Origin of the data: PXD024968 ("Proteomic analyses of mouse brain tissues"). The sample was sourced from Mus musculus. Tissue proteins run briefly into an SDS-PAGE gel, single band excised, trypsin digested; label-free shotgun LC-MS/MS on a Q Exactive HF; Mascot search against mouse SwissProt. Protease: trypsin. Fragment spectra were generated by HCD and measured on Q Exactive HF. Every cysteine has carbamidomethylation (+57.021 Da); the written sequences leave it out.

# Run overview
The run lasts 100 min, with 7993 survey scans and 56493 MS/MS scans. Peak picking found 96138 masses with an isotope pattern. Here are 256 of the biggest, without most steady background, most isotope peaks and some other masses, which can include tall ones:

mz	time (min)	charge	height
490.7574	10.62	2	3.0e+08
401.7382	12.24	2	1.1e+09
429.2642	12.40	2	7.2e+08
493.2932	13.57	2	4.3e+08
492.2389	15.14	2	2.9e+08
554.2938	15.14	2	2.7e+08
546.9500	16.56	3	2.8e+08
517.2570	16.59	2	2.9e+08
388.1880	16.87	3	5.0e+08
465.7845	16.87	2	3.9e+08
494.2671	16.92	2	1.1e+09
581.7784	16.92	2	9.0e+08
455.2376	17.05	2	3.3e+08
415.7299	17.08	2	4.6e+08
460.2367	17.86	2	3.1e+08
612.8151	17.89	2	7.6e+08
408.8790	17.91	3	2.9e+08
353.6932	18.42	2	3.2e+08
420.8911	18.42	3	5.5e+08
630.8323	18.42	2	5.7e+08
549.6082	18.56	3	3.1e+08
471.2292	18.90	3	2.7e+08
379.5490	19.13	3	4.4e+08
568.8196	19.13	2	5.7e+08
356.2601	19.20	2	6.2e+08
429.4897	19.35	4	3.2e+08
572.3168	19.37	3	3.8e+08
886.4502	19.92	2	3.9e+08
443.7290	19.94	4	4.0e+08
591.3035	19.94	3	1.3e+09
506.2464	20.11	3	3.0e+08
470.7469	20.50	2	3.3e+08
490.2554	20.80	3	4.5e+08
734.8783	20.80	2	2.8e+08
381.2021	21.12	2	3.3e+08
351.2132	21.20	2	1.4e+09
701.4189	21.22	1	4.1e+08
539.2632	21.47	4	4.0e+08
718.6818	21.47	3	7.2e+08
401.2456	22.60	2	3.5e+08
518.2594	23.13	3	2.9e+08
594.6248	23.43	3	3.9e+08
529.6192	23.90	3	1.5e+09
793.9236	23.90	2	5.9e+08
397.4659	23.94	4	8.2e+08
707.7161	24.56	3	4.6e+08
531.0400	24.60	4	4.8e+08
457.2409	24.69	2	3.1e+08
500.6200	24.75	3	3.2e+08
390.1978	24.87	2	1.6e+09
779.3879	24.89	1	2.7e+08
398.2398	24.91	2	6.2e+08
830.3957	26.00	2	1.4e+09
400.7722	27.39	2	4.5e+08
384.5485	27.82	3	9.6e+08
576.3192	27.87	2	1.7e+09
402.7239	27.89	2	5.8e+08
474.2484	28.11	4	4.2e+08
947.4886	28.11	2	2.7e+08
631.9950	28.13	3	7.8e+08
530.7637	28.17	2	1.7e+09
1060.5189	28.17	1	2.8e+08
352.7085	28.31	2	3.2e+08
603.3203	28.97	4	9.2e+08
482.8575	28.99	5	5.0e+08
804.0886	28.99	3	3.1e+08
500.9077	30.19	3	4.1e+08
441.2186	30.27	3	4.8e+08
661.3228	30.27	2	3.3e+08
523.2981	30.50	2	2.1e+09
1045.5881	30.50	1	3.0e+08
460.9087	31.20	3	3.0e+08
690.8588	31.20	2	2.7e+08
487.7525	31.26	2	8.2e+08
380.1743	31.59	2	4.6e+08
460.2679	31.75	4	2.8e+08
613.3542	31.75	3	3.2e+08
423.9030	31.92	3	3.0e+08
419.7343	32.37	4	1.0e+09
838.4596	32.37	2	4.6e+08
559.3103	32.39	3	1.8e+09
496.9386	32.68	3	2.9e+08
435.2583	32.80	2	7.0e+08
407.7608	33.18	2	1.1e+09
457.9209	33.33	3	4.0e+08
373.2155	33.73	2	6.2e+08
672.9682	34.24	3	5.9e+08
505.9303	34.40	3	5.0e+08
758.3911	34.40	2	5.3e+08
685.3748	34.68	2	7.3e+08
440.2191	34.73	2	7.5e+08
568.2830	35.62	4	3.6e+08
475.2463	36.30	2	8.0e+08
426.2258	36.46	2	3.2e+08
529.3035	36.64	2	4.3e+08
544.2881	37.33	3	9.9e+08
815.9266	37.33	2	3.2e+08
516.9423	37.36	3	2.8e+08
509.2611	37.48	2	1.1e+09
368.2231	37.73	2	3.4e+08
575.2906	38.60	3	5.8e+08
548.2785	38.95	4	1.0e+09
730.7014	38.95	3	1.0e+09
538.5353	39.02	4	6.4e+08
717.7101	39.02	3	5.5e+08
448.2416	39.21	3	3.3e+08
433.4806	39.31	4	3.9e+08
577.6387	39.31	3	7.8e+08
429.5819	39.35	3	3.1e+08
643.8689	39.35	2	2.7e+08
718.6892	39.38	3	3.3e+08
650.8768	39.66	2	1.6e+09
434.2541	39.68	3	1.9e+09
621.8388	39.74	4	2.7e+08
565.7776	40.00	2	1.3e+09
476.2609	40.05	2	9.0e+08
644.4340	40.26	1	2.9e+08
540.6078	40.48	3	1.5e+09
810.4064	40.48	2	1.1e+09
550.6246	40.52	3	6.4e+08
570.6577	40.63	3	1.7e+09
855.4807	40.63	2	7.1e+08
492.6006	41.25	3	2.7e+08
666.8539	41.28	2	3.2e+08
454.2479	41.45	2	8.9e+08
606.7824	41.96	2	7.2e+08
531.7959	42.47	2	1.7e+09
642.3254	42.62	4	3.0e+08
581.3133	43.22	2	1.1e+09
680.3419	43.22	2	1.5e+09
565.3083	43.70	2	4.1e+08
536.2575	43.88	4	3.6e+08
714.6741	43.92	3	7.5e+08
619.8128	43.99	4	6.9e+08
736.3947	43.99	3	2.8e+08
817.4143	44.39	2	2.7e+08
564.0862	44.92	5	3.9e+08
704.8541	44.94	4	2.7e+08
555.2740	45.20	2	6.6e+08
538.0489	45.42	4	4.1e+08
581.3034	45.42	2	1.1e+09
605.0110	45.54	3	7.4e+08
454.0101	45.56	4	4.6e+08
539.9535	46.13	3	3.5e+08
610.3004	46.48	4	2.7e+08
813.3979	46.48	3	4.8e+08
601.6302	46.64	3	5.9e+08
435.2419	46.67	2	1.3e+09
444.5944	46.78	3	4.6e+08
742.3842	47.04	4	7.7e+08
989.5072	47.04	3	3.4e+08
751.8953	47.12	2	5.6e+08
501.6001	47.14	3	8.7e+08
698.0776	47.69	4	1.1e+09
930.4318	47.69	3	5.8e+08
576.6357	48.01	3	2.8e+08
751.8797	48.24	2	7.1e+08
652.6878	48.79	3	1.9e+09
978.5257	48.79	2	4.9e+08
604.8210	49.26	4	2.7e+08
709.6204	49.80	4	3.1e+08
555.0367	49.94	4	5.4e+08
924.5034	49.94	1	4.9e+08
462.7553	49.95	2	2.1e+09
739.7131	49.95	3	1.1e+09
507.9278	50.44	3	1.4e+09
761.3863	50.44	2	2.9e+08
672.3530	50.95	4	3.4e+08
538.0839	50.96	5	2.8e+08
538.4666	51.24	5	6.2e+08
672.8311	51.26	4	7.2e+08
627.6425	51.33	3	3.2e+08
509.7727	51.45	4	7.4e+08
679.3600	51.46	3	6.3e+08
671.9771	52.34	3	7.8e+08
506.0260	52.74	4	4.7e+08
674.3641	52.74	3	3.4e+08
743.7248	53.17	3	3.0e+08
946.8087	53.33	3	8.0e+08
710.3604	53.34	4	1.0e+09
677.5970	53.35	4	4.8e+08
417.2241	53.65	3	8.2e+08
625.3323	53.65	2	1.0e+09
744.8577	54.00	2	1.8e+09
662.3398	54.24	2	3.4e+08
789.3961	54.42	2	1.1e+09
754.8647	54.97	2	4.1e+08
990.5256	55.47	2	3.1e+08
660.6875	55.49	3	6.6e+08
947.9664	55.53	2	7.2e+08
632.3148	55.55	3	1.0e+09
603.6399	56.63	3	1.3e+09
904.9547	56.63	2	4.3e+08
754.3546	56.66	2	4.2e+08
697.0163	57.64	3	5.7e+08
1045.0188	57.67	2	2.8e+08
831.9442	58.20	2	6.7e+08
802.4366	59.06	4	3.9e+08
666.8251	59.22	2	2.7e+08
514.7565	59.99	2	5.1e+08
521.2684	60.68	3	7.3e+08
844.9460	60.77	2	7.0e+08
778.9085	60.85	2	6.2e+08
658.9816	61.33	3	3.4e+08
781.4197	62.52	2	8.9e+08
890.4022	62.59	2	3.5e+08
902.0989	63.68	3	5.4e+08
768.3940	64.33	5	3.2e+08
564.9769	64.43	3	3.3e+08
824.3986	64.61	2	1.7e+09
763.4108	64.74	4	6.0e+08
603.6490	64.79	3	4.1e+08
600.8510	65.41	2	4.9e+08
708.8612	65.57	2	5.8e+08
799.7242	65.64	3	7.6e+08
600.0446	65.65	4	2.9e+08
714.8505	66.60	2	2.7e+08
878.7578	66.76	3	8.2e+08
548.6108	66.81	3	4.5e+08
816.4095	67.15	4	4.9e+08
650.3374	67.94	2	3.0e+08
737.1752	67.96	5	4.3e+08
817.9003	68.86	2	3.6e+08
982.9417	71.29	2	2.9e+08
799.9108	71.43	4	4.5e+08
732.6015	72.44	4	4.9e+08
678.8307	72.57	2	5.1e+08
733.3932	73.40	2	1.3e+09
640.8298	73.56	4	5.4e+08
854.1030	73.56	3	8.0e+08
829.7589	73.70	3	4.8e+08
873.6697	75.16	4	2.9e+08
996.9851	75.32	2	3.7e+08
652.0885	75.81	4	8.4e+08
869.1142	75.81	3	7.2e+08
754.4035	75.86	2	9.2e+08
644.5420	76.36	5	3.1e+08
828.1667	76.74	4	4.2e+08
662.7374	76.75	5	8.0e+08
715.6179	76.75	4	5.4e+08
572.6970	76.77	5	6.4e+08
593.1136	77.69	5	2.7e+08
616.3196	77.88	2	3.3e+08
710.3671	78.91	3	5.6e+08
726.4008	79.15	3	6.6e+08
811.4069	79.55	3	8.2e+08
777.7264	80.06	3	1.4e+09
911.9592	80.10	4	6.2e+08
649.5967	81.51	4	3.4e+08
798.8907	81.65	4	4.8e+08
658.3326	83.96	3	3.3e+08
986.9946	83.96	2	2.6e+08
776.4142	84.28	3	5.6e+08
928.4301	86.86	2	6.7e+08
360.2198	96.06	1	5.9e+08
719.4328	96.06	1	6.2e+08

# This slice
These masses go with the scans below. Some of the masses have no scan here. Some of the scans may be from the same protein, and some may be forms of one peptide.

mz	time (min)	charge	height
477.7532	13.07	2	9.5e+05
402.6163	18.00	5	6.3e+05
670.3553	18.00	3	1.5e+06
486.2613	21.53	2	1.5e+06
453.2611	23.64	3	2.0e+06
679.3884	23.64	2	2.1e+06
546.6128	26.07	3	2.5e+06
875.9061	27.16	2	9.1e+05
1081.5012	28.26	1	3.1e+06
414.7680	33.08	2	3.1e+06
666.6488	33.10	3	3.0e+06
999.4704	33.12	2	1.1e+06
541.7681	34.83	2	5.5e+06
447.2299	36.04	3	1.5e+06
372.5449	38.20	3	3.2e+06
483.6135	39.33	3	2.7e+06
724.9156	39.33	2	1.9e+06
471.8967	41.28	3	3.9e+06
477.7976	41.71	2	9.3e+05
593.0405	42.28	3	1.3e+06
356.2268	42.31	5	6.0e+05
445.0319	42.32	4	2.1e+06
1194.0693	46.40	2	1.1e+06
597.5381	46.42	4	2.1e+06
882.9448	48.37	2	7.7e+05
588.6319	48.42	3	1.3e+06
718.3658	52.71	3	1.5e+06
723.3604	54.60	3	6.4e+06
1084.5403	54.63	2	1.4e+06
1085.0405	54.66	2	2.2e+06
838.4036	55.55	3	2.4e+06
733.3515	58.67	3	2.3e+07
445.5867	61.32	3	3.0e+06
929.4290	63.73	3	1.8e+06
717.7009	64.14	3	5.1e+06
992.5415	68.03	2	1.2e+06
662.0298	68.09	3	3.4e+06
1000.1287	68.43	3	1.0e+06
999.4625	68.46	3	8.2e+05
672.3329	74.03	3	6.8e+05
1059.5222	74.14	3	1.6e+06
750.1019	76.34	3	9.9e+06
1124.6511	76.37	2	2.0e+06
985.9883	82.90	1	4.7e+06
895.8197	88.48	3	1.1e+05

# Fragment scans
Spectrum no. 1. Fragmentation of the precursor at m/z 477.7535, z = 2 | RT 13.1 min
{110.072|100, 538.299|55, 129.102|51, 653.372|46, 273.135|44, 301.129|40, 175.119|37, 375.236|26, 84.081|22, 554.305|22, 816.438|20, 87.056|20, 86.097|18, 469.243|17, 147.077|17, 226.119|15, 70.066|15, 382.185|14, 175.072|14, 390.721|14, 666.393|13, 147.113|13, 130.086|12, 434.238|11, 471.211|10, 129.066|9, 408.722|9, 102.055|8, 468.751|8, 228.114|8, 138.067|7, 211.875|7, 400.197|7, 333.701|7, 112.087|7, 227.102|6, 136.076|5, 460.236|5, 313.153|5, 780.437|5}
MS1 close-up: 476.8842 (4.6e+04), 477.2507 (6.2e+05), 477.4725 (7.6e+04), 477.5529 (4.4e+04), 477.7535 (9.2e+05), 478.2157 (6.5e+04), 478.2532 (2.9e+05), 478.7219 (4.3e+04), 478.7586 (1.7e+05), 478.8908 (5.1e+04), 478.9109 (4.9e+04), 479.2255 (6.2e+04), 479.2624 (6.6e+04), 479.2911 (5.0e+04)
Rank 1: SSNKYSLR
Match confidence: secure, 99%
Ion assignments:
175.119	y1
375.236	y3
538.299	y4
666.393	y5
333.701	y5^2
780.437	y6
390.721	y6^2
434.238	y7^2
175.072	b2
382.185	b7-17^2
147.077	a2
468.751	parent-18^2
469.243	parent-17^2
84.081	K-17 immonium
86.097	L/I immonium
87.056	N immonium
112.087	R-17 immonium
136.076	Y immonium
Likely interfering peptide: HYVHLER (2+, m/z 477.25): b2 301.129, b3 400.197, y4 554.305, y5 653.372, y6 816.438

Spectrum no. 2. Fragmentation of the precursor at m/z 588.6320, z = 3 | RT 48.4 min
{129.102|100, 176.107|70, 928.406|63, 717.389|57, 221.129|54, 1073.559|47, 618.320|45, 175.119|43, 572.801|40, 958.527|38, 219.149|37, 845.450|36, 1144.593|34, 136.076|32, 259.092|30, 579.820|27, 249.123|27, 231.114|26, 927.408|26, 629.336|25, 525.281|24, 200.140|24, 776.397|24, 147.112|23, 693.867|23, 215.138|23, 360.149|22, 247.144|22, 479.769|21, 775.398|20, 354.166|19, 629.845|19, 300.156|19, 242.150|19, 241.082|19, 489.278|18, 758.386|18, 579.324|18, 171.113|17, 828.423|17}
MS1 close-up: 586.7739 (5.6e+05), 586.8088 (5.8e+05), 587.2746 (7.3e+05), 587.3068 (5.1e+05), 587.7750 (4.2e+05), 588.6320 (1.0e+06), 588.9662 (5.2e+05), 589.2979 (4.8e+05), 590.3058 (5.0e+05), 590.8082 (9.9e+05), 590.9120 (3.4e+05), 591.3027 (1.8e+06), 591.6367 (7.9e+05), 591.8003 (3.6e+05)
Rank 1: FTEELADLQVEEKGR
Match confidence: secure, 99%
Ion assignments:
175.119	y1
489.278	y4
618.320	y5
717.389	y6
845.450	y7
958.527	y8
479.769	y8^2
1073.559	y9
1144.593	y10
572.801	y10^2
693.867	y12^2
758.386	y13^2
249.123	b2
828.423	y7-17
231.114	b2-18
221.129	a2
241.082	int(EE-18)
242.150	int(LQ)
259.092	int(EE)
300.156	int(LAD)

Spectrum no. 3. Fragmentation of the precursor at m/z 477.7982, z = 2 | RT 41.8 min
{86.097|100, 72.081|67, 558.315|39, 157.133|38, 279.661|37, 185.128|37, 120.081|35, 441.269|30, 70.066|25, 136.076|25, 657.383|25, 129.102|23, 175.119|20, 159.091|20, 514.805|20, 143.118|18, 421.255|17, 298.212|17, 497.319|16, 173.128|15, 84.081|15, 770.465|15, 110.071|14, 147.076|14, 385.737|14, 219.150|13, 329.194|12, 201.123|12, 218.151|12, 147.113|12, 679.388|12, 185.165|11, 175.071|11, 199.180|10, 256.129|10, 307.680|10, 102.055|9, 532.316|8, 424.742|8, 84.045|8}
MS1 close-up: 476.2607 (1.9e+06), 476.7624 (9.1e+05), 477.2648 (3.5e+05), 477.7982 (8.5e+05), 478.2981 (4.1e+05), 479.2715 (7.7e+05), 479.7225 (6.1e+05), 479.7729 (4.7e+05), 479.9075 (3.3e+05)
Rank 1: ALLVHFVR
Match confidence: secure, 99%
Ion assignments:
175.119	y1
421.255	y3
558.315	y4
279.661	y4^2
657.383	y5
329.194	y5^2
770.465	y6
385.737	y6^2
185.128	b2
298.212	b3
157.133	a2
72.081	V immonium
86.097	L/I immonium
110.071	H immonium
120.081	F immonium

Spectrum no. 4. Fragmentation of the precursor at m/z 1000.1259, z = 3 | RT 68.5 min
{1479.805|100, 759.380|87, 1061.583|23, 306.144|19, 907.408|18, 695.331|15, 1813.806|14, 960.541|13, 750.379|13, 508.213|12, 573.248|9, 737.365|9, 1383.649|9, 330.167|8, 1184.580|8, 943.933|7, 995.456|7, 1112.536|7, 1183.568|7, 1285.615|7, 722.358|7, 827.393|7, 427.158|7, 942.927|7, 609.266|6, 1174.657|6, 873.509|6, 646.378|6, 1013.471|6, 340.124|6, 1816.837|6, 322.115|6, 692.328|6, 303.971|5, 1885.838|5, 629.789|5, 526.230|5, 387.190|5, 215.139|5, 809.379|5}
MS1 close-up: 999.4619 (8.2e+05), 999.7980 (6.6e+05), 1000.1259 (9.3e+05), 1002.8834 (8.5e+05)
Rank 1: SDHSVTLSWVAPMSDGGGGLCGYRVEMK isolated at M+2
Match confidence: probable, 90%
Ion assignments:
1383.649	y13
692.328	y13^2
1813.806	y17
907.408	y17^2
942.927	y18^2
1285.615	y24^2
340.124	b3
427.158	b4
526.230	b5
827.393	b8
1013.471	b9
1112.536	b10
1183.568	b11
322.115	b3-18
508.213	b5-18
609.266	b6-18
722.358	b7-18
809.379	b8-18
995.456	b9-18
1184.580	b11 M+1

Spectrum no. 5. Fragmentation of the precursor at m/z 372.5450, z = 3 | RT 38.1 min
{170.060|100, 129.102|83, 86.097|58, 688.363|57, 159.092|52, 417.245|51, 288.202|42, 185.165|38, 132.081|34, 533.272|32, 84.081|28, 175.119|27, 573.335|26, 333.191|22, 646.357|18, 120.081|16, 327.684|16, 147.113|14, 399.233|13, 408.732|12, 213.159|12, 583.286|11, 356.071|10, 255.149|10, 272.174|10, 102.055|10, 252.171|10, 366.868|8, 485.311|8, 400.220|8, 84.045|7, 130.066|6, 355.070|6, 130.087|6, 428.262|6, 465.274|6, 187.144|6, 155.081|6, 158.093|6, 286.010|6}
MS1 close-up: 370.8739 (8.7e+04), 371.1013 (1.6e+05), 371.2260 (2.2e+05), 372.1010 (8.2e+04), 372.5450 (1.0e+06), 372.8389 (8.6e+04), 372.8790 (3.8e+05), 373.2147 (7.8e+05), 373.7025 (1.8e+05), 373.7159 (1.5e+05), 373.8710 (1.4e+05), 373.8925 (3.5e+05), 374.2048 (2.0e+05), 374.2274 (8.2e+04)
Rank 1: WLKDGVELR
Match confidence: uncertain, 50%
Other candidates: WLKDGVEIR - uncertain, 50%
The sequence fits with Ile and with Leu.
Ion assignments, assuming the first:
175.119	y1
288.202	y2
417.245	y3
573.335	y5
688.363	y6
408.732	y7^2
465.274	y8^2
428.262	b3
158.093	y1-17
399.233	y3-18
400.220	y3-17
583.286	b5-17
272.174	a2
366.868	parent-17^3
84.045	E-18 immonium
84.081	K-17 immonium
86.097	L/I immonium
102.055	E immonium
159.092	W immonium

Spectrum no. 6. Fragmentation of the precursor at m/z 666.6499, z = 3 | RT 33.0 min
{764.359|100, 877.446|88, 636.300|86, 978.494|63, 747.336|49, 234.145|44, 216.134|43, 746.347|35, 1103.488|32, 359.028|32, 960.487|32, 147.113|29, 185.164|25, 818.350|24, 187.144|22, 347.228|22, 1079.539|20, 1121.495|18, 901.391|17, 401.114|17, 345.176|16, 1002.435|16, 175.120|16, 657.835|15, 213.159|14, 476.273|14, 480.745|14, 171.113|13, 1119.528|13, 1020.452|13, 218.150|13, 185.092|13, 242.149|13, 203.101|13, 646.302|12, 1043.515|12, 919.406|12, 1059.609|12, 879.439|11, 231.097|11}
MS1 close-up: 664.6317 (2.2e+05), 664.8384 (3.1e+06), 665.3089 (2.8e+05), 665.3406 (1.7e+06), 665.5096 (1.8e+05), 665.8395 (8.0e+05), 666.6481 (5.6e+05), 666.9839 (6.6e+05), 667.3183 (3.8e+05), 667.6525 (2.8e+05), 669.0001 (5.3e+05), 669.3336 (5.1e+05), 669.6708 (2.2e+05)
Rank 1: SKEATEGDTTTLQCELSK
Match confidence: secure, 99%
Ion assignments:
147.113	y1
234.145	y2
347.228	y3
476.273	y4
636.300	y5
764.359	y6
877.446	y7
978.494	y8
1079.539	y9
216.134	b2
345.176	b3
646.302	b6
818.350	b8
919.406	b9
1020.452	b10
1121.495	b11
746.347	y6-18
747.336	y6-17
960.487	y8-18
480.745	y8-18^2
901.391	b9-18
1002.435	b10-18
1103.488	b11-18
185.092	int(TT-18)
203.101	int(TT)
231.097	int(TE)
242.149	int(LQ)

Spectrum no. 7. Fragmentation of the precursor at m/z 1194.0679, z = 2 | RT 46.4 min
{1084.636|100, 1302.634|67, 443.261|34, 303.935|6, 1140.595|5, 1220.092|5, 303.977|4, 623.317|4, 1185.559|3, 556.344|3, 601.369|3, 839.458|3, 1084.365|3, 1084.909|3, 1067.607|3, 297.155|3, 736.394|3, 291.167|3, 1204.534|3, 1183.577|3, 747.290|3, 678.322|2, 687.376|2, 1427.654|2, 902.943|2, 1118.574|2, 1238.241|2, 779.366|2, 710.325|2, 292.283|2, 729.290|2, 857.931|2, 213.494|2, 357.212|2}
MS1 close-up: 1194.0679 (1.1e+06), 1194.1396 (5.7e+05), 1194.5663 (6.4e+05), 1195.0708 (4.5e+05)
Rank 1: GLTVHDLSHEDAGLYTCQVGSK
Match confidence: probable, 90%
Ion assignments:
291.167	y3
678.322	y6
779.366	y7
1183.577	y11
1427.654	y13
623.317	b6
736.394	b7
1185.559	parent-17^2

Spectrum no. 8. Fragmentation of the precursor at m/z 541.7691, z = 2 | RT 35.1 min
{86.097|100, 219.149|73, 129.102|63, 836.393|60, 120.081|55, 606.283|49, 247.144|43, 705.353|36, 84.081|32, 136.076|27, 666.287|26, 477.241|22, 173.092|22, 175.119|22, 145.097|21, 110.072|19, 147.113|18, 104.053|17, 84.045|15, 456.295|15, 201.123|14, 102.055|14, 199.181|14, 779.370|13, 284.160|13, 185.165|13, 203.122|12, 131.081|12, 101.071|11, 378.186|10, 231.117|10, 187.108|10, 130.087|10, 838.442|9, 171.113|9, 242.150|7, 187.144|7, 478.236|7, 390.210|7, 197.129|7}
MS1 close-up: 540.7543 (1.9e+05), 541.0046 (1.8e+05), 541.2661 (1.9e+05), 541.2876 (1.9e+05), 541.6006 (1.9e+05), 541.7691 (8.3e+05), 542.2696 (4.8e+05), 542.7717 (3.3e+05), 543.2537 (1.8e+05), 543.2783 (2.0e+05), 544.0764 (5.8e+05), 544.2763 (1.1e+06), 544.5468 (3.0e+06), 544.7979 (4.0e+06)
Rank 1: FVMVESGASR
Match confidence: secure, 99%
Ion assignments:
175.119	y1
390.210	y4
477.241	y5
606.283	y6
705.353	y7
836.393	y8
247.144	b2
378.186	b3
219.149	a2
203.122	int(VM-28)
231.117	int(VM)
84.045	E-18 immonium
102.055	E immonium
104.053	M immonium
120.081	F immonium

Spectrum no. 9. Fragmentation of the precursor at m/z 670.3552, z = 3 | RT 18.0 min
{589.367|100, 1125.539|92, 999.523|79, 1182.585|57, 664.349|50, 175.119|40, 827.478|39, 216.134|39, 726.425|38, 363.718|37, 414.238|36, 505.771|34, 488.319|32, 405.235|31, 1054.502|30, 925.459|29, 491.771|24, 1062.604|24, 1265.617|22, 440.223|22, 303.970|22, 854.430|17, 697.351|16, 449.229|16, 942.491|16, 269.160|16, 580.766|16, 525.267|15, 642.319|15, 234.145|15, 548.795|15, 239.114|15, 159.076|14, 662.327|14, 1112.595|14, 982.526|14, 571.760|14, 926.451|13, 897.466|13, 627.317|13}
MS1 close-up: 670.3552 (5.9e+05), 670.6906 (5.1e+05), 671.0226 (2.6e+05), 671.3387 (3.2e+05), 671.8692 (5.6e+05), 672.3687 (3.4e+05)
Rank 1: SKRHEATSLGDTHTLTVR
Match confidence: secure, 99%
Ion assignments:
175.119	y1
488.319	y4
589.367	y5
726.425	y6
363.718	y6^2
827.478	y7
414.238	y7^2
942.491	y8
999.523	y9
1112.595	y10
216.134	b2
449.229	b8^2
505.771	b9^2
1182.585	b11
642.319	b12^2
405.235	y7-18^2
440.223	b8-18^2
1265.617	b12-18
664.349	parent-18^3
239.114	int(TH)

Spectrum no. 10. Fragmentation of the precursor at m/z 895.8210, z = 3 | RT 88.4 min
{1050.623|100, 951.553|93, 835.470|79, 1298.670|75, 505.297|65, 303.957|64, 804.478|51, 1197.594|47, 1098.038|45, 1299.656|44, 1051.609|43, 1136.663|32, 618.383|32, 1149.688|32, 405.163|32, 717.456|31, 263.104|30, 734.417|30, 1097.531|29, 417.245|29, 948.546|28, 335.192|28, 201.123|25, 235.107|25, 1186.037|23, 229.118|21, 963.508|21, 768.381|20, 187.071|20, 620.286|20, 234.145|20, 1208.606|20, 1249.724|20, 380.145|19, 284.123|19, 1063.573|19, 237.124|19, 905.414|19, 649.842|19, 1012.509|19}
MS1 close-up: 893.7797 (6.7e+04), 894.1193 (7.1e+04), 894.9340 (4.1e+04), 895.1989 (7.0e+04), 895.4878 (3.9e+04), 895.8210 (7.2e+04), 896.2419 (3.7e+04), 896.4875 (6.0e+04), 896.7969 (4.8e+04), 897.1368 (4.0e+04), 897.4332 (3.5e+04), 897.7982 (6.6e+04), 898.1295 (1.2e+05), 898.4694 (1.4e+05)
Rank 1: YTLTVKDAALSDAGEVVFSVLGLTSK isolated at M+1
Match confidence: probable, 90%
Ion assignments:
234.145	y2
335.192	y3
505.297	y5
618.383	y6
717.456	y7
804.478	y8
951.553	y9
1050.623	y10
1149.688	y11
963.508	b9
768.381	b15^2
237.124	a2

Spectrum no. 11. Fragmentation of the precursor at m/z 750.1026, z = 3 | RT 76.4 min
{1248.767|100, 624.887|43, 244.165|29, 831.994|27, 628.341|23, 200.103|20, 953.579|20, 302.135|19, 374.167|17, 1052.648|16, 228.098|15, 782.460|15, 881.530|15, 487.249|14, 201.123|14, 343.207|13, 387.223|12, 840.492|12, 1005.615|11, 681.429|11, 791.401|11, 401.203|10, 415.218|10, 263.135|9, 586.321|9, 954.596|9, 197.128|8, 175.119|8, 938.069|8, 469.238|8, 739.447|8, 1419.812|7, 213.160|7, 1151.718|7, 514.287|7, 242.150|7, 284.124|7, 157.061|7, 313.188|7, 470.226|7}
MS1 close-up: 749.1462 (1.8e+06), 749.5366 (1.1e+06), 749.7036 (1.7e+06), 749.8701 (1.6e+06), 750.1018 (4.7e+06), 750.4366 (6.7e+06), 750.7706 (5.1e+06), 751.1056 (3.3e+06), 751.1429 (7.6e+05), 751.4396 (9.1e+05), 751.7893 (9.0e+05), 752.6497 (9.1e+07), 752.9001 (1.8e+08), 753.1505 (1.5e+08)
Rank 1: SSAQLVVSDIPVVLTRPLEPK
Match confidence: secure, 99%
Ion assignments:
244.165	y2
739.447	y6
840.492	y7
953.579	y8
1052.648	y9
1151.718	y10
1248.767	y11
624.887	y11^2
681.429	y12^2
782.460	y14^2
831.994	y15^2
881.530	y16^2
938.069	y17^2
374.167	b4
487.249	b5
586.321	b6
157.061	b2-18
228.098	b3-18
469.238	b5-18
470.226	b5-17
197.128	int(PV)
200.103	int(AQ)
213.160	int(LV)
242.150	int(QL)
284.124	int(VSD-18)
302.135	int(VSD)
313.188	int(AQL)
401.203	int(VVSD)
415.218	int(VSDI)

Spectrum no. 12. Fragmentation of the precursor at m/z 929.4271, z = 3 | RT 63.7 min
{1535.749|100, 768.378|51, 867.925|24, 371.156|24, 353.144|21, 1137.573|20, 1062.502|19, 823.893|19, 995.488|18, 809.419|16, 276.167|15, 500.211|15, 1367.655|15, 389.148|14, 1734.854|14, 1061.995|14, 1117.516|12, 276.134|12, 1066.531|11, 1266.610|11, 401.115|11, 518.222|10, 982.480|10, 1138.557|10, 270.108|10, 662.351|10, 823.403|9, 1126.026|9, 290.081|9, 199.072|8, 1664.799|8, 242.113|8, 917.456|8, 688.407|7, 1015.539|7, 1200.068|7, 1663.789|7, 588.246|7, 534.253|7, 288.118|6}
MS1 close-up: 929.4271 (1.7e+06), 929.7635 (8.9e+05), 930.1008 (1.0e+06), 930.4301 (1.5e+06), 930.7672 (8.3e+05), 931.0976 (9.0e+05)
Rank 1: ESATFQCEVAQPATEAAWFKEETR
Match confidence: secure, 99%
Ion assignments:
276.167	y2
534.253	y4
662.351	y5
809.419	y6
995.488	y7
1066.531	y8
1137.573	y9
1266.610	y10
1367.655	y11
1535.749	y13
768.378	y13^2
1663.789	y14
1734.854	y15
867.925	y15^2
917.456	y16^2
1061.995	y18^2
1126.026	y19^2
288.118	b3
823.403	y14-18^2
823.893	y14-17^2
1117.516	y19-17^2
199.072	b2-18
270.108	b3-18
371.156	b4-18
518.222	b5-18
276.134	int(FQ)
290.081	int(CE)
389.148	int(CEV)
1062.502	y18^2 M+1
1664.799	y14 M+1

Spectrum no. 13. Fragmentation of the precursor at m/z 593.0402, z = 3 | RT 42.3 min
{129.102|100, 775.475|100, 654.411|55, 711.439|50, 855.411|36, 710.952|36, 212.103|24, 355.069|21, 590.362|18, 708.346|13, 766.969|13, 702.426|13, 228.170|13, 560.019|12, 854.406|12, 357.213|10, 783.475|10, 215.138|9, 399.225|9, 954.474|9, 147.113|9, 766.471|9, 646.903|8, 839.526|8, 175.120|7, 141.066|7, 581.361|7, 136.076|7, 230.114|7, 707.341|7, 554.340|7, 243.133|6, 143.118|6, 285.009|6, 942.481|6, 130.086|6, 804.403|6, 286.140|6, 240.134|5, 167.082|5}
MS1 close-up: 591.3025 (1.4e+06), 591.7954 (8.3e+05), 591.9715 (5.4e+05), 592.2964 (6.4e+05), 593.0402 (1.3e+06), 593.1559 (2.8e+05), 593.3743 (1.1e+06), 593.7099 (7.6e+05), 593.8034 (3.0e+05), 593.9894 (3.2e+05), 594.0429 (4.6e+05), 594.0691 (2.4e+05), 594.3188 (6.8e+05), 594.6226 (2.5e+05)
Rank 1: VKELPVTLLRPLRDK
Match confidence: probable, 90%
Ion assignments:
147.113	y1
654.411	y11^2
710.952	y12^2
775.475	y13^2
839.526	y14^2
560.019	y14^3
228.170	b2
357.213	b3
129.102	y1-18
130.086	y1-17
766.471	y6-18

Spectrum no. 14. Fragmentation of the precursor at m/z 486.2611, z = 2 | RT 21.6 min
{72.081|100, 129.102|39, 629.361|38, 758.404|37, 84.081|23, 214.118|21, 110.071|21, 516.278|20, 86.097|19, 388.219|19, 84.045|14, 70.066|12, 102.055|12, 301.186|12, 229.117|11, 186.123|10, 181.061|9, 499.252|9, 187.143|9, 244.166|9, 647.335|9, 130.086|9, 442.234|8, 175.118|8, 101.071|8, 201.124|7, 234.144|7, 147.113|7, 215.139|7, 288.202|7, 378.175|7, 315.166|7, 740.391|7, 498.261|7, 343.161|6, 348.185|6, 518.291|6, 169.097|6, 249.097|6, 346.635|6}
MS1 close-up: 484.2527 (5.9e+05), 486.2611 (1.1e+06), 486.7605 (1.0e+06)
Rank 1: GGVELQSGPK
Match confidence: secure, 99%
Ion assignments:
147.113	y1
244.166	y2
301.186	y3
388.219	y4
516.278	y5
629.361	y6
758.404	y7
214.118	b3
343.161	b4
129.102	y1-18
130.086	y1-17
499.252	y5-17
740.391	y7-18
186.123	a3
315.166	a4
201.124	int(VE-28)
229.117	int(VE)
70.066	P immonium
72.081	V immonium
84.045	E-18 immonium
84.081	K-17 immonium
86.097	L/I immonium
101.071	Q immonium
102.055	E immonium

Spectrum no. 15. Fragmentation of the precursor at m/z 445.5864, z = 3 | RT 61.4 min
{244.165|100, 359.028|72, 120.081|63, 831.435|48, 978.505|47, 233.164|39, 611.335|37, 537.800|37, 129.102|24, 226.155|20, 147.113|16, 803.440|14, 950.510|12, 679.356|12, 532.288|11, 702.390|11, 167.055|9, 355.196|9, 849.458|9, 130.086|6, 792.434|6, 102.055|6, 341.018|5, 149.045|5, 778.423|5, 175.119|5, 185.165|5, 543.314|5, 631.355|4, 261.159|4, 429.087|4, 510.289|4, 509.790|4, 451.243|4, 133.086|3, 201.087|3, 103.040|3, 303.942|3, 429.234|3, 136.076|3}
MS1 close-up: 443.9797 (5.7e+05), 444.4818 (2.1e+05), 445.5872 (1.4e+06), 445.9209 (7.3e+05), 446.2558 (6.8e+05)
Rank 1: LFFRLDVAEPK
Match confidence: secure, 99%
Ion assignments:
147.113	y1
244.165	y2
543.314	y5
537.800	y9^2
611.335	y10^2
261.159	b2
792.434	b6
129.102	y1-18
130.086	y1-17
226.155	y2-18
355.196	y3-18
233.164	a2
201.087	int(AE)
451.243	int(FFR)
532.288	int(FRLD)
102.055	E immonium
120.081	F immonium

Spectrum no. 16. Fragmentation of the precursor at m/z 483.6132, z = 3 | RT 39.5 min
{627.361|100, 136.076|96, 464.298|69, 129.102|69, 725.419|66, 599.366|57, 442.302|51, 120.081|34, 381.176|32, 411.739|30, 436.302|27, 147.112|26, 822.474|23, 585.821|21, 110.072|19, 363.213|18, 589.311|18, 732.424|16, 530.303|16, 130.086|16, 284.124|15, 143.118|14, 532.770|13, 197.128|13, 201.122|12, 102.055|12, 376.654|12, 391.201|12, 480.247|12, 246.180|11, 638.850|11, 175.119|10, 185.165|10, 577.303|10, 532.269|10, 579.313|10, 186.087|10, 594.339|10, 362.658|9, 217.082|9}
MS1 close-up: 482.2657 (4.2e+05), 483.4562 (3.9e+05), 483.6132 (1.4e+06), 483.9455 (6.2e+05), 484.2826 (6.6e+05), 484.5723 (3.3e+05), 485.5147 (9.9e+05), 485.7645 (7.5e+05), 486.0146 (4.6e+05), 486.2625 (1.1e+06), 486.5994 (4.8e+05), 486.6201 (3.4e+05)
Rank 1: RPPLYPPADPVVK
Match confidence: secure, 99%
Ion assignments:
147.112	y1
246.180	y2
442.302	y4
725.419	y7
363.213	y7^2
822.474	y8
411.739	y8^2
464.298	b4
627.361	b5
129.102	y1-18
130.086	y1-17
436.302	a4
599.366	a5
197.128	int(PV)
284.124	int(PAD)
381.176	int(PPAD)
480.247	int(PADPV)
579.313	int(PADPVV)
136.076	Y immonium

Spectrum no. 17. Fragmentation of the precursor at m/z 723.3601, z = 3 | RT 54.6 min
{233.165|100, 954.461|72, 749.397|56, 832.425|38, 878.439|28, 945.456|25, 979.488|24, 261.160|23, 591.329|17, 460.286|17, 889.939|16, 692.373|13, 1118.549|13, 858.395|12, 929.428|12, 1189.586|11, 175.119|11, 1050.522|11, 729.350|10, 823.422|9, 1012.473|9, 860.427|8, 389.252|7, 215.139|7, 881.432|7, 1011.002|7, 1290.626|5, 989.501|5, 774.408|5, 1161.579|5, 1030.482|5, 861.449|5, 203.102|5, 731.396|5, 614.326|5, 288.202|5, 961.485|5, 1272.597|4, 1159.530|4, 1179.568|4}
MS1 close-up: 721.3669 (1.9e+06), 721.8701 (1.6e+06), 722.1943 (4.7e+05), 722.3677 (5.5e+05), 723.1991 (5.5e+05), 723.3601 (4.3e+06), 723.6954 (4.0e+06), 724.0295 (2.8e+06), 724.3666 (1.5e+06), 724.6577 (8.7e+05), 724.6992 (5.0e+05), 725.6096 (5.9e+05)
Rank 1: FIEDLRSQEATEGTMATLR
Match confidence: secure, 99%
Ion assignments:
175.119	y1
288.202	y2
389.252	y3
460.286	y4
591.329	y5
692.373	y6
749.397	y7
878.439	y8
979.488	y9
1050.522	y10
1179.568	y11
832.425	y15^2
889.939	y16^2
954.461	y17^2
1011.002	y18^2
261.160	b2
774.408	b6
861.449	b7
989.501	b8
1118.549	b9
1189.586	b10
1290.626	b11
860.427	y8-18
961.485	y9-18
823.422	y15-18^2
881.432	y16-17^2
945.456	y17-18^2
233.165	a2
215.139	int(TL)

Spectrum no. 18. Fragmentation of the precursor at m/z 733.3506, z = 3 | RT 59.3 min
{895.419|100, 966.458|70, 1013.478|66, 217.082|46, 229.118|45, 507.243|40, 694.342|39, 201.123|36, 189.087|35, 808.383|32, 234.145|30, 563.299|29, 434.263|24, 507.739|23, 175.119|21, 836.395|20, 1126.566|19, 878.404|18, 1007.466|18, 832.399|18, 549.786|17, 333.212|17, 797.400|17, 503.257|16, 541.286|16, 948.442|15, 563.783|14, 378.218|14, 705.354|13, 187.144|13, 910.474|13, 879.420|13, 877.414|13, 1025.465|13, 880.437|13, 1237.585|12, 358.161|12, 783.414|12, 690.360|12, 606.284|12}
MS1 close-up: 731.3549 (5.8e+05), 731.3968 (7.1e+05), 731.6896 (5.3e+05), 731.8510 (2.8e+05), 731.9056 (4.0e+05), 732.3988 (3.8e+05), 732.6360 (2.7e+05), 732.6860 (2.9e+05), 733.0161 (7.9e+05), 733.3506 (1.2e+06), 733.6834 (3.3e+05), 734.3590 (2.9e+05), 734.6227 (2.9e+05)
Rank 1: DGMQLQPSEKFVMVESGASR isolated at M+2
Match confidence: outside chance, 35%
Other candidates: DGMQLQ(deam)PSEKFVMVESGASR isolated at M+1 - outside chance, 10%; DGMQ(deam)LQPSEKFVMVESGASR isolated at M+1 - outside chance, 10%; anything else - uncertain, 45%
The extra dalton could be deamidation or an isotope peak.
Ion assignments, assuming the first:
175.119	y1
606.284	y6
705.354	y7
836.395	y8
694.342	y19^3
895.419	b16-17^2

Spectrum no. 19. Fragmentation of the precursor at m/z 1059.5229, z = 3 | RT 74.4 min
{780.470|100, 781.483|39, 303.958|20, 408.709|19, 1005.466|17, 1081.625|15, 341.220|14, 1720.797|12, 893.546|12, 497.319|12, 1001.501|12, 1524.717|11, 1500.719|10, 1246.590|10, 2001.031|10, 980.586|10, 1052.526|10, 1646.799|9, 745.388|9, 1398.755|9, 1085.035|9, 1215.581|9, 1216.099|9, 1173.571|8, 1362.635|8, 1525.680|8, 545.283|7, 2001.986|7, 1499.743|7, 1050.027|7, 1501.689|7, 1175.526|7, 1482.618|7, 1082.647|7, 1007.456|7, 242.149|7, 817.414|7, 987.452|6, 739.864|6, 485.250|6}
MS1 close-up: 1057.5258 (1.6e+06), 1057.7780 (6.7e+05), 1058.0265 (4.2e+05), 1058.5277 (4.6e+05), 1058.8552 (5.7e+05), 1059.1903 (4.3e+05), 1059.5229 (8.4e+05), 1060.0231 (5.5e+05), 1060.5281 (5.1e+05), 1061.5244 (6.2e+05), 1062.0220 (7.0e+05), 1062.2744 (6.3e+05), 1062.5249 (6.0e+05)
Rank 1: GLKDMTVMEPAPAWFECETSIPSVRPPK isolated at M+3
Match confidence: probable, 90%
Ion assignments:
341.220	y3
497.319	y4
780.470	y7
893.546	y8
980.586	y9
1081.625	y10
1499.743	y13
1646.799	y14
1085.035	y19^2
545.283	b5
745.388	b7
1005.466	b9
1173.571	b11
987.452	b9-18
1052.526	parent-18^3

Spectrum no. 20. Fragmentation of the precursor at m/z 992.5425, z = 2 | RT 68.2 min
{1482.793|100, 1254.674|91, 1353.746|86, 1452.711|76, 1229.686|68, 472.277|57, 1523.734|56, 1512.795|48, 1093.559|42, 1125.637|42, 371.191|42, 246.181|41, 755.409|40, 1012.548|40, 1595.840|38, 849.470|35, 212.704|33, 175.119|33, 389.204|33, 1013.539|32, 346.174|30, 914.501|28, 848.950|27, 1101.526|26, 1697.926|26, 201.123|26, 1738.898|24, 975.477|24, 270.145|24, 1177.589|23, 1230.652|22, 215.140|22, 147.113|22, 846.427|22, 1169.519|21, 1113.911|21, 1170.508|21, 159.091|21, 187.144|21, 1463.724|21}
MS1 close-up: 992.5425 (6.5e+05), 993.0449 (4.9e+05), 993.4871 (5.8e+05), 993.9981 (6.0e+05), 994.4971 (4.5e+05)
Rank 1: TSVTLEVELTRPWPEVK
Match confidence: secure, 99%
Ion assignments:
147.113	y1
246.181	y2
472.277	y4
755.409	y6
1012.548	y8
1125.637	y9
1254.674	y10
1353.746	y11
1482.793	y12
848.950	y14^2
389.204	b4
1229.686	b11
1512.795	b13
1738.898	b15
270.145	b3-18
371.191	b4-18
187.144	int(TL-28)
201.123	int(VT)
215.140	int(TL)
159.091	W immonium

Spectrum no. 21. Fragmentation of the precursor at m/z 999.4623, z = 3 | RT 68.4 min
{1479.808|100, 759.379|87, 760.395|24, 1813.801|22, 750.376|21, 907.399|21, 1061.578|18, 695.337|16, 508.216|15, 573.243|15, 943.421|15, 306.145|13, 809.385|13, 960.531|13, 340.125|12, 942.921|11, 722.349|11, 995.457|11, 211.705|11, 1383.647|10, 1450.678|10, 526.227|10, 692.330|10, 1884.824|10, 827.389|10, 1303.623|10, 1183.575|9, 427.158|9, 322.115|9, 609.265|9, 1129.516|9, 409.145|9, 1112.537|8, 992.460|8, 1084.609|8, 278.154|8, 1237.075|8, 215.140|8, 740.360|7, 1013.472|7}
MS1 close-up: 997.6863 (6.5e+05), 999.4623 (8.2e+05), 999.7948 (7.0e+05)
Rank 1: SDHSVTLSWVAPMSDGGGGLCGYRVEMK
Match confidence: probable, 90%
Ion assignments:
278.154	y2
1383.647	y13
692.330	y13^2
1813.801	y17
907.399	y17^2
1884.824	y18
942.921	y18^2
992.460	y19^2
340.125	b3
427.158	b4
526.227	b5
740.360	b7
827.389	b8
1013.472	b9
1112.537	b10
1183.575	b11
322.115	b3-18
409.145	b4-18
508.216	b5-18
609.265	b6-18
722.349	b7-18
809.385	b8-18
995.457	b9-18
215.140	int(TL)
943.421	y18^2 M+1

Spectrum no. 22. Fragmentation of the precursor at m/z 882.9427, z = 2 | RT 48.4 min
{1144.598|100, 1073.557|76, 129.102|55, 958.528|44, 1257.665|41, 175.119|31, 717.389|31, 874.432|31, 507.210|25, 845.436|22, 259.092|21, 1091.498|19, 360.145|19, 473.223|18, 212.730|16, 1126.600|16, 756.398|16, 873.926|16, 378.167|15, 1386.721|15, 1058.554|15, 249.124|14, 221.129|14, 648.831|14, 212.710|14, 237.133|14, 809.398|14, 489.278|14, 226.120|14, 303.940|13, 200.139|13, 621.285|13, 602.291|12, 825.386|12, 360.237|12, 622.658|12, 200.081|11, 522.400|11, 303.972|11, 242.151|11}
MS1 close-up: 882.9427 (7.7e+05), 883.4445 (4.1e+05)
Rank 1: FTEELADLQVEEKGR isolated at M+1
Match confidence: secure, 99%
Ion assignments:
175.119	y1
360.237	y3
489.278	y4
717.389	y6
845.436	y7
958.528	y8
1073.557	y9
1144.598	y10
1257.665	y11
1386.721	y12
249.124	b2
378.167	b3
507.210	b4
1126.600	y10-18
602.291	b5-18
221.129	a2
873.926	parent-17^2
242.151	int(LQ)
259.092	int(EE)
473.223	int(TEEL)
874.432	parent-17^2 M+1

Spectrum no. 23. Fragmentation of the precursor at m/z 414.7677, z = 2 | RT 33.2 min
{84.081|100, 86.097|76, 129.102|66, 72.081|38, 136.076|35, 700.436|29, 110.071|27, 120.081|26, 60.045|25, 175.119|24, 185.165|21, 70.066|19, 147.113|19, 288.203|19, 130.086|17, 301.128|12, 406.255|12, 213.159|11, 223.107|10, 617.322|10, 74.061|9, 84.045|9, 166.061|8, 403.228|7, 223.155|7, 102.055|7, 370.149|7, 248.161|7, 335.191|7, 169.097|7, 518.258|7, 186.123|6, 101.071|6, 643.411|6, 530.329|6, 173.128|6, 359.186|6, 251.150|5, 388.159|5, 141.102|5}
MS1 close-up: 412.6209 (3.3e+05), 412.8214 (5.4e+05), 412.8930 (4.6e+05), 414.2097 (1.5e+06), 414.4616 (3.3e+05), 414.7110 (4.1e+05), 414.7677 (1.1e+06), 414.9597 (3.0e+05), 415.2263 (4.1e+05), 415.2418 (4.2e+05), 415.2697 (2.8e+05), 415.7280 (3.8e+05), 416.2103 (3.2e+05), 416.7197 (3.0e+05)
Rank 1: KGLLELR
Match confidence: secure, 99%
Ion assignments:
175.119	y1
288.203	y2
530.329	y4
643.411	y5
700.436	y6
186.123	b2
169.097	b2-17
406.255	parent-17^2
84.045	E-18 immonium
84.081	K-17 immonium
86.097	L/I immonium
102.055	E immonium

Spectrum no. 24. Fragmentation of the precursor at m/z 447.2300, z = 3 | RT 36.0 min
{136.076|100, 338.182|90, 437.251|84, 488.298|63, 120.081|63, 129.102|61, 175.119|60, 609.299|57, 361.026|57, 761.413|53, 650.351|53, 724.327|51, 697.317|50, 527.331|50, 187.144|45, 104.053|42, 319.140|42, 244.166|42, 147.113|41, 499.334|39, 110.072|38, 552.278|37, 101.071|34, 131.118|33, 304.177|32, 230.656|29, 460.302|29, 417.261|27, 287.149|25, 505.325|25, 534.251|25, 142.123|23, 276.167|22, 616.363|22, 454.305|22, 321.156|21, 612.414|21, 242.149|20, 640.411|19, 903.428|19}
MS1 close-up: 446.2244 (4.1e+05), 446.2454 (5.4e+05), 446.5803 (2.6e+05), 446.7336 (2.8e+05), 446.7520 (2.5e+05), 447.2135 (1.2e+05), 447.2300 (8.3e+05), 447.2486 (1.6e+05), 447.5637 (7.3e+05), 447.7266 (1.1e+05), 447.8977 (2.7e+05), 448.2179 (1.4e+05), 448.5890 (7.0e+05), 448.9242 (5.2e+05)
Rank 1: FRLAQDGDVYR
Match confidence: secure, 99%
Ion assignments:
175.119	y1
338.182	y2
437.251	y3
552.278	y4
609.299	y5
724.327	y6
304.177	b2
417.261	b3
488.298	b4
616.363	b5
903.428	b8
321.156	y2-17
287.149	b2-17
460.302	a4
101.071	Q immonium
120.081	F immonium
136.076	Y immonium

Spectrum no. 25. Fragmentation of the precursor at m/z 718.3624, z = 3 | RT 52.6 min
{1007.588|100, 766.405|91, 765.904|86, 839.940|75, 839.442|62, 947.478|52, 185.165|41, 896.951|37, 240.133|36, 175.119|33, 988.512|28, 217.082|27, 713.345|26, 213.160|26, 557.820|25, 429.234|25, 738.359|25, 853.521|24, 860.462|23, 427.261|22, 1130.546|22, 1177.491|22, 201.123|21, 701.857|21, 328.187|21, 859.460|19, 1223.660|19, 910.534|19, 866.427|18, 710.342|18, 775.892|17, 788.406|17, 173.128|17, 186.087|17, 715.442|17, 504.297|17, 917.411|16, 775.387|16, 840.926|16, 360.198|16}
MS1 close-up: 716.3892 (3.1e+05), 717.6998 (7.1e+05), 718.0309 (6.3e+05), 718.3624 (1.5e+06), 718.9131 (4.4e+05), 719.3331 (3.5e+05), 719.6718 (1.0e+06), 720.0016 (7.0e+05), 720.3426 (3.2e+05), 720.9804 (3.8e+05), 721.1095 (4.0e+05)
Rank 1: GGVELQSGPKYEVVSDGLYR
Match confidence: uncertain, 60%
Other candidates: anything else - uncertain, 40%
Ion assignments:
175.119	y1
710.342	y6
765.904	b15^2
840.926	y15-17^2
896.951	y16-18^2
766.405	b15^2 M+1
Likely interfering peptide: VLDTPGPPVNVTVK (2+, m/z 718.41): b2 213.160, b3 328.187, b4 429.234, y9 910.534, y10 1007.588, y12 1223.660

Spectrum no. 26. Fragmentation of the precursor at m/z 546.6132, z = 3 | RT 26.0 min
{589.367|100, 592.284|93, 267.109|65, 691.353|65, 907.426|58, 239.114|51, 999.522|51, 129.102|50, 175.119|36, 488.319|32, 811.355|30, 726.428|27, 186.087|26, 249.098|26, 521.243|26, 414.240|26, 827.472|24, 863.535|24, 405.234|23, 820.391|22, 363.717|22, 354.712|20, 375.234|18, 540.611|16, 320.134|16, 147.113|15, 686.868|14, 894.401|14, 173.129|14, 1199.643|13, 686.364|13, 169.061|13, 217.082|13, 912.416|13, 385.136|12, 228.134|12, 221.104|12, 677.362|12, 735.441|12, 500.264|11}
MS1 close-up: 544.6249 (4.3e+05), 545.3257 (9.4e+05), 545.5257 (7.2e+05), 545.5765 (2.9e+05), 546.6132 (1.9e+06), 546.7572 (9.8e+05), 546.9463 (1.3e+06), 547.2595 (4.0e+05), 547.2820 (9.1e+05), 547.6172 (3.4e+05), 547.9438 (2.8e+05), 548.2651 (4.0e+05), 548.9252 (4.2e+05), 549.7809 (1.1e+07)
Compared with scan 9, this peptide measures about 371.23 Da lighter. Recurring here: scan 9's y1, y4, y5, y6, y6^2, y7, y7^2 and y9. Shifted by that mass: scan 9's b11 to 811.355 (b8 here).
Rank 1: HEATSLGDTHTLTVR
Match confidence: secure, 99%
Ion assignments:
175.119	y1
375.234	y3
488.319	y4
589.367	y5
726.428	y6
363.717	y6^2
827.472	y7
414.240	y7^2
999.522	y9
500.264	y9^2
1199.643	y11
686.364	y13^2
267.109	b2
811.355	b8
354.712	y6-18^2
405.234	y7-18^2
677.362	y13-18^2
249.098	b2-18
320.134	b3-18
894.401	b9-18
239.114	a2
540.611	parent-18^3
217.082	int(DT)
686.868	y13^2 M+1

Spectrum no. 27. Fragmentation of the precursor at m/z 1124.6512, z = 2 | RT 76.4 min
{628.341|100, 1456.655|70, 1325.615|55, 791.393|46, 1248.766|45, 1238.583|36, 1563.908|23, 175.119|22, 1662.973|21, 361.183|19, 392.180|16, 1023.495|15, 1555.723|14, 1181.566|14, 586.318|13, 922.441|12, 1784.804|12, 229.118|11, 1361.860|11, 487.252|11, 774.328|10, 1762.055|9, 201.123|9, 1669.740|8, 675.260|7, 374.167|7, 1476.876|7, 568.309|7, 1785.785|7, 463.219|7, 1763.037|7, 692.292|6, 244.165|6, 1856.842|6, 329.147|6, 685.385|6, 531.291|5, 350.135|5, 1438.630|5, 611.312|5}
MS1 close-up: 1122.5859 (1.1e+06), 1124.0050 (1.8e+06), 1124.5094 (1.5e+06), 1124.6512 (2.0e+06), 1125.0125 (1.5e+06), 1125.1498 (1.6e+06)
Same neutral mass as scan 11, at another charge and at about the same time. The peaks in common include that scan's b4, b5, b6, y2 and y11.
Rank 1: SSAQLVVSDIPVVLTRPLEPK
Match confidence: probable, 90%
Ion assignments:
244.165	y2
1248.766	y11
1361.860	y12
1476.876	y13
1563.908	y14
1662.973	y15
1762.055	y16
374.167	b4
487.252	b5
586.318	b6
685.385	b7
568.309	b6-18

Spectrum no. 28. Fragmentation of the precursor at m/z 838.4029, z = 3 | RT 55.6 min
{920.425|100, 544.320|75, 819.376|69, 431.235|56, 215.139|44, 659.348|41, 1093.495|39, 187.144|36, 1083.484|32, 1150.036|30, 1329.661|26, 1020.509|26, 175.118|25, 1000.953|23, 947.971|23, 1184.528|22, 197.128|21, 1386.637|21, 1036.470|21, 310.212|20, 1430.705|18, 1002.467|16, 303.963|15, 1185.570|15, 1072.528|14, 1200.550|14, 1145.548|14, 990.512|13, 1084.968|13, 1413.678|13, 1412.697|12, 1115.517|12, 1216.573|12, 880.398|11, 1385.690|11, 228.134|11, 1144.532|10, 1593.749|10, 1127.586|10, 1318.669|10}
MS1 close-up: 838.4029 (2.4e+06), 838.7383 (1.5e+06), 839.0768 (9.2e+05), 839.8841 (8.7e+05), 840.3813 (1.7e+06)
Rank 1: LTINALERTDSDTYTCDIGQAR
Match confidence: secure, 99%
Ion assignments:
175.118	y1
431.235	y4
544.320	y5
659.348	y6
819.376	y7
920.425	y8
1083.484	y9
1184.528	y10
1000.953	y17^2
1036.470	y18^2
1093.495	y19^2
1150.036	y20^2
1200.550	y21^2
215.139	b2
1127.586	b10
1329.661	b12
1430.705	b13
1593.749	b14
1084.968	y19-17^2
197.128	b2-18
310.212	b3-18
1412.697	b13-18
1413.678	b13-17
187.144	a2
228.134	int(IN)

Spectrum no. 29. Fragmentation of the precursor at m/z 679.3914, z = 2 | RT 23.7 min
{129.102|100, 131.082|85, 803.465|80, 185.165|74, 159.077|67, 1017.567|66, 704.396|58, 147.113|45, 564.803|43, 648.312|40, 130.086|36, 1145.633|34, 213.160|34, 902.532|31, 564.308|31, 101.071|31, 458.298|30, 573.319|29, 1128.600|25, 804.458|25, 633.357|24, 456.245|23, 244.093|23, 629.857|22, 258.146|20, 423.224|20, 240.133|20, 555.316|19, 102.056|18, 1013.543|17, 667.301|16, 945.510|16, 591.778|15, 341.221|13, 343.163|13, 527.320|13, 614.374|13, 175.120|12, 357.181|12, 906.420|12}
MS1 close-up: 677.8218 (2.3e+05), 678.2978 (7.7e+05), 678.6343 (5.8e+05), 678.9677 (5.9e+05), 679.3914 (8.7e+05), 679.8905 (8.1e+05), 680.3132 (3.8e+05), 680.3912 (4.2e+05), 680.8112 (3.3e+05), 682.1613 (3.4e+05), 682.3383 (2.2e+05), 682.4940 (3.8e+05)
Rank 1: VLQDVVATQKEK
Match confidence: secure, 99%
Ion assignments:
147.113	y1
633.357	y5
704.396	y6
803.465	y7
902.532	y8
1017.567	y9
1145.633	y10
573.319	y10^2
629.857	y11^2
213.160	b2
341.221	b3
456.245	b4
555.316	b5
129.102	y1-18
130.086	y1-17
258.146	y2-18
1128.600	y10-17
564.308	y10-18^2
564.803	y10-17^2
185.165	a2
527.320	a5
244.093	int(QD)
343.163	int(QDV)
357.181	int(LQD)
101.071	Q immonium
102.056	E immonium

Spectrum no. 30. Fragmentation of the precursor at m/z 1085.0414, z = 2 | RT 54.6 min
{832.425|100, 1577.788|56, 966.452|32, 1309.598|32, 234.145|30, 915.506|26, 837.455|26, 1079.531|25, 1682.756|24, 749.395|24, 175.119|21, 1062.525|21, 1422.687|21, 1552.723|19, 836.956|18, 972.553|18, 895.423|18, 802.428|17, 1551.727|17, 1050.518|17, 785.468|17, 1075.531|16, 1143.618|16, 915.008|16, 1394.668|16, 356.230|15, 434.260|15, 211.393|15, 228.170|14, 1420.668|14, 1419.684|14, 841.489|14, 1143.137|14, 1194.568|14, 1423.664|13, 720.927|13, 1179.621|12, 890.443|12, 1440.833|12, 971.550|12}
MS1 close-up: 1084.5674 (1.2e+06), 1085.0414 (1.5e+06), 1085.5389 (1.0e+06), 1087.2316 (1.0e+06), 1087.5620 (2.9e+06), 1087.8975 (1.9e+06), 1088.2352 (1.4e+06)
Rank 1: FIEDLRSQEATEGTMATLR isolated at M+1
Match confidence: favoured, 80%
Other candidates: anything else - outside chance, 20%
Ion assignments:
175.119	y1
749.395	y7
1050.518	y10
1394.668	y13
832.425	y15^2
1419.684	b12
1075.531	parent-18^2

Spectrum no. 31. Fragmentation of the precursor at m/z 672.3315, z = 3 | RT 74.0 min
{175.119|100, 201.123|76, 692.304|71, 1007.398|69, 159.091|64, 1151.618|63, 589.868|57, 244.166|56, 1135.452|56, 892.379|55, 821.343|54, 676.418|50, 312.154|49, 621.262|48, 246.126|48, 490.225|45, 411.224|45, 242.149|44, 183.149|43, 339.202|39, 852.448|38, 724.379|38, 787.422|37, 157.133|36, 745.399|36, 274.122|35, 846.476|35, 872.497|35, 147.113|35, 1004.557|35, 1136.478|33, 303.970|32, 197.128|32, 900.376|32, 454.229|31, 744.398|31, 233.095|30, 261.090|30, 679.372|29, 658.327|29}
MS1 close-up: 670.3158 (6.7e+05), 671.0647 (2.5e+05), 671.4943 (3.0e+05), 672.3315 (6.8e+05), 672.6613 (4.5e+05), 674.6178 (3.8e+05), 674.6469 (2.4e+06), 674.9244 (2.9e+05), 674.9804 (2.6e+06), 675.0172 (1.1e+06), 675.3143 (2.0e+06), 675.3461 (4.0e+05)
Rank 1: EVTVIQPLQDAEAMEEGR
Match confidence: probable, 90%
Ion assignments:
175.119	y1
490.225	y4
621.262	y5
692.304	y6
821.343	y7
892.379	y8
1007.398	y9
1135.452	y10
312.154	b3-18
411.224	b4-18
201.123	a2
339.202	int(IQP)
454.229	int(PLQD)

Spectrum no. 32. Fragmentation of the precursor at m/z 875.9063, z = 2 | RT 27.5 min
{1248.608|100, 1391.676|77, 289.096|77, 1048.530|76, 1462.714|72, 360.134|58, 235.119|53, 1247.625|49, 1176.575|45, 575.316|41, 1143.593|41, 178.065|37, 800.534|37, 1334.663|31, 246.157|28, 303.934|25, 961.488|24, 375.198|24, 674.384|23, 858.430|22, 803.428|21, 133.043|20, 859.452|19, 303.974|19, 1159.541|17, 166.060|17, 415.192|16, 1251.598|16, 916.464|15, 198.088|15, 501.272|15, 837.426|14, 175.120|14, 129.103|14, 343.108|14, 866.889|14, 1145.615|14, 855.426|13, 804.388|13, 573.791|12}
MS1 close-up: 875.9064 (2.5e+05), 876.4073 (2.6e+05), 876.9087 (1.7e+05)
Rank 1: CQAGSAQSSAEVTVEAR
Match confidence: secure, 99%
Ion assignments:
175.120	y1
246.157	y2
375.198	y3
575.316	y5
674.384	y6
803.428	y7
961.488	y9
1048.530	y10
1176.575	y11
1247.625	y12
1334.663	y13
1391.676	y14
1462.714	y15
289.096	b2
360.134	b3
343.108	b3-17
133.043	a1

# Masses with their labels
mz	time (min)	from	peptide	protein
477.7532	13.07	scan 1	SSNKYSLR	Obscn
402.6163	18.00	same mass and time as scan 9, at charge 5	SKRHEATSLGDTHTLTVR	Obscn
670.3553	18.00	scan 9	SKRHEATSLGDTHTLTVR	Obscn
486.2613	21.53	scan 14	GGVELQSGPK	Obscn
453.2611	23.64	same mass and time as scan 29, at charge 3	VLQDVVATQKEK	Obscn
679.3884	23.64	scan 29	VLQDVVATQKEK	Obscn
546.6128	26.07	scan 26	HEATSLGDTHTLTVR	Obscn
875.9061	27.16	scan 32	CQAGSAQSSAEVTVEAR	Obscn
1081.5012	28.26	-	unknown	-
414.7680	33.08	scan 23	KGLLELR	Obscn
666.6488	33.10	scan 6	SKEATEGDTTTLQCELSK	Obscn
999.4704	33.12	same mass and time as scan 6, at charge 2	SKEATEGDTTTLQCELSK	Obscn
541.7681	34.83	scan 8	FVMVESGASR	Obscn
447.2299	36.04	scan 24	FRLAQDGDVYR	Obscn
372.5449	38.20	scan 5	WLKDGVELR (I or L uncertain)	Obscn
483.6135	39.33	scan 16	RPPLYPPADPVVK	Obscn
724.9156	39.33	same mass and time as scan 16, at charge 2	RPPLYPPADPVVK	Obscn
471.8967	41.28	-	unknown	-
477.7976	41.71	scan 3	ALLVHFVR	Obscn
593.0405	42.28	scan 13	VKELPVTLLRPLRDK	Obscn
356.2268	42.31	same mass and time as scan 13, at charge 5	VKELPVTLLRPLRDK	Obscn
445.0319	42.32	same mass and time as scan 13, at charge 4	VKELPVTLLRPLRDK	Obscn
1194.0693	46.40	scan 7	GLTVHDLSHEDAGLYTCQVGSK	Obscn
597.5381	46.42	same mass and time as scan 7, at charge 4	GLTVHDLSHEDAGLYTCQVGSK	Obscn
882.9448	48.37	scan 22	FTEELADLQVEEKGR isolated at M+1	Obscn
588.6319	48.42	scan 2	FTEELADLQVEEKGR	Obscn
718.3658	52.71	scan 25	GGVELQSGPKYEVVSDGLYR (uncertain)	Obscn, if the peptide is right
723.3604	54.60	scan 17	FIEDLRSQEATEGTMATLR	Obscn
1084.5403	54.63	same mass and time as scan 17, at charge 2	FIEDLRSQEATEGTMATLR	Obscn
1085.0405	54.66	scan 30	FIEDLRSQEATEGTMATLR isolated at M+1 (uncertain)	Obscn, if the peptide is right
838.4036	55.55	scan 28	LTINALERTDSDTYTCDIGQAR	Obscn
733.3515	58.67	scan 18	DGMQLQPSEKFVMVESGASR isolated at M+2 (only a guess)	Obscn, if the peptide is right
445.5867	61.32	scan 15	LFFRLDVAEPK	Obscn
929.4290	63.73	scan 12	ESATFQCEVAQPATEAAWFKEETR	Obscn
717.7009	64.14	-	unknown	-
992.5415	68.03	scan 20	TSVTLEVELTRPWPEVK	Obscn
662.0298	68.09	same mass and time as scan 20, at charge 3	TSVTLEVELTRPWPEVK	Obscn
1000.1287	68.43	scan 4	SDHSVTLSWVAPMSDGGGGLCGYRVEMK isolated at M+2	Obscn
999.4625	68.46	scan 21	SDHSVTLSWVAPMSDGGGGLCGYRVEMK	Obscn
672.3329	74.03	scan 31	EVTVIQPLQDAEAMEEGR	Obscn
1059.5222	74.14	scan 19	GLKDMTVMEPAPAWFECETSIPSVRPPK isolated at M+3	Obscn
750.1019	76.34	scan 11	SSAQLVVSDIPVVLTRPLEPK	Obscn
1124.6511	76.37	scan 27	SSAQLVVSDIPVVLTRPLEPK	Obscn
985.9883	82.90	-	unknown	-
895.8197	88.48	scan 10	YTLTVKDAALSDAGEVVFSVLGLTSK isolated at M+1	Obscn

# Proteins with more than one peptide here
- Scans 1, 2, 3, 4, 5, 6, 7, 8, 9, 10, 11, 12, 13, 14, 15, 16, 17, 19, 20, 21, 22, 23, 24, 26, 27, 28, 29, 31 and 32: 26 peptides of Obscurin (Obscn, A2AAJ9). These scans cover residues 55-65, 346-369, 508-520, 1862-1872, 2185-2193, 2195-2212, 2377-2386, 2436-2452, 2604-2615, 2717-2731, 2757-2766, 2816-2843, 2890-2910, 2972-3006, 3134-3155, 3224-3249, 3350-3364, 3382-3388, 3404-3425, 3658-3665, 3791-3798, 3802-3819, 4133-4151 and 5481-5508 of its 8886 residues. Scans 18, 25 and 30 may belong here too.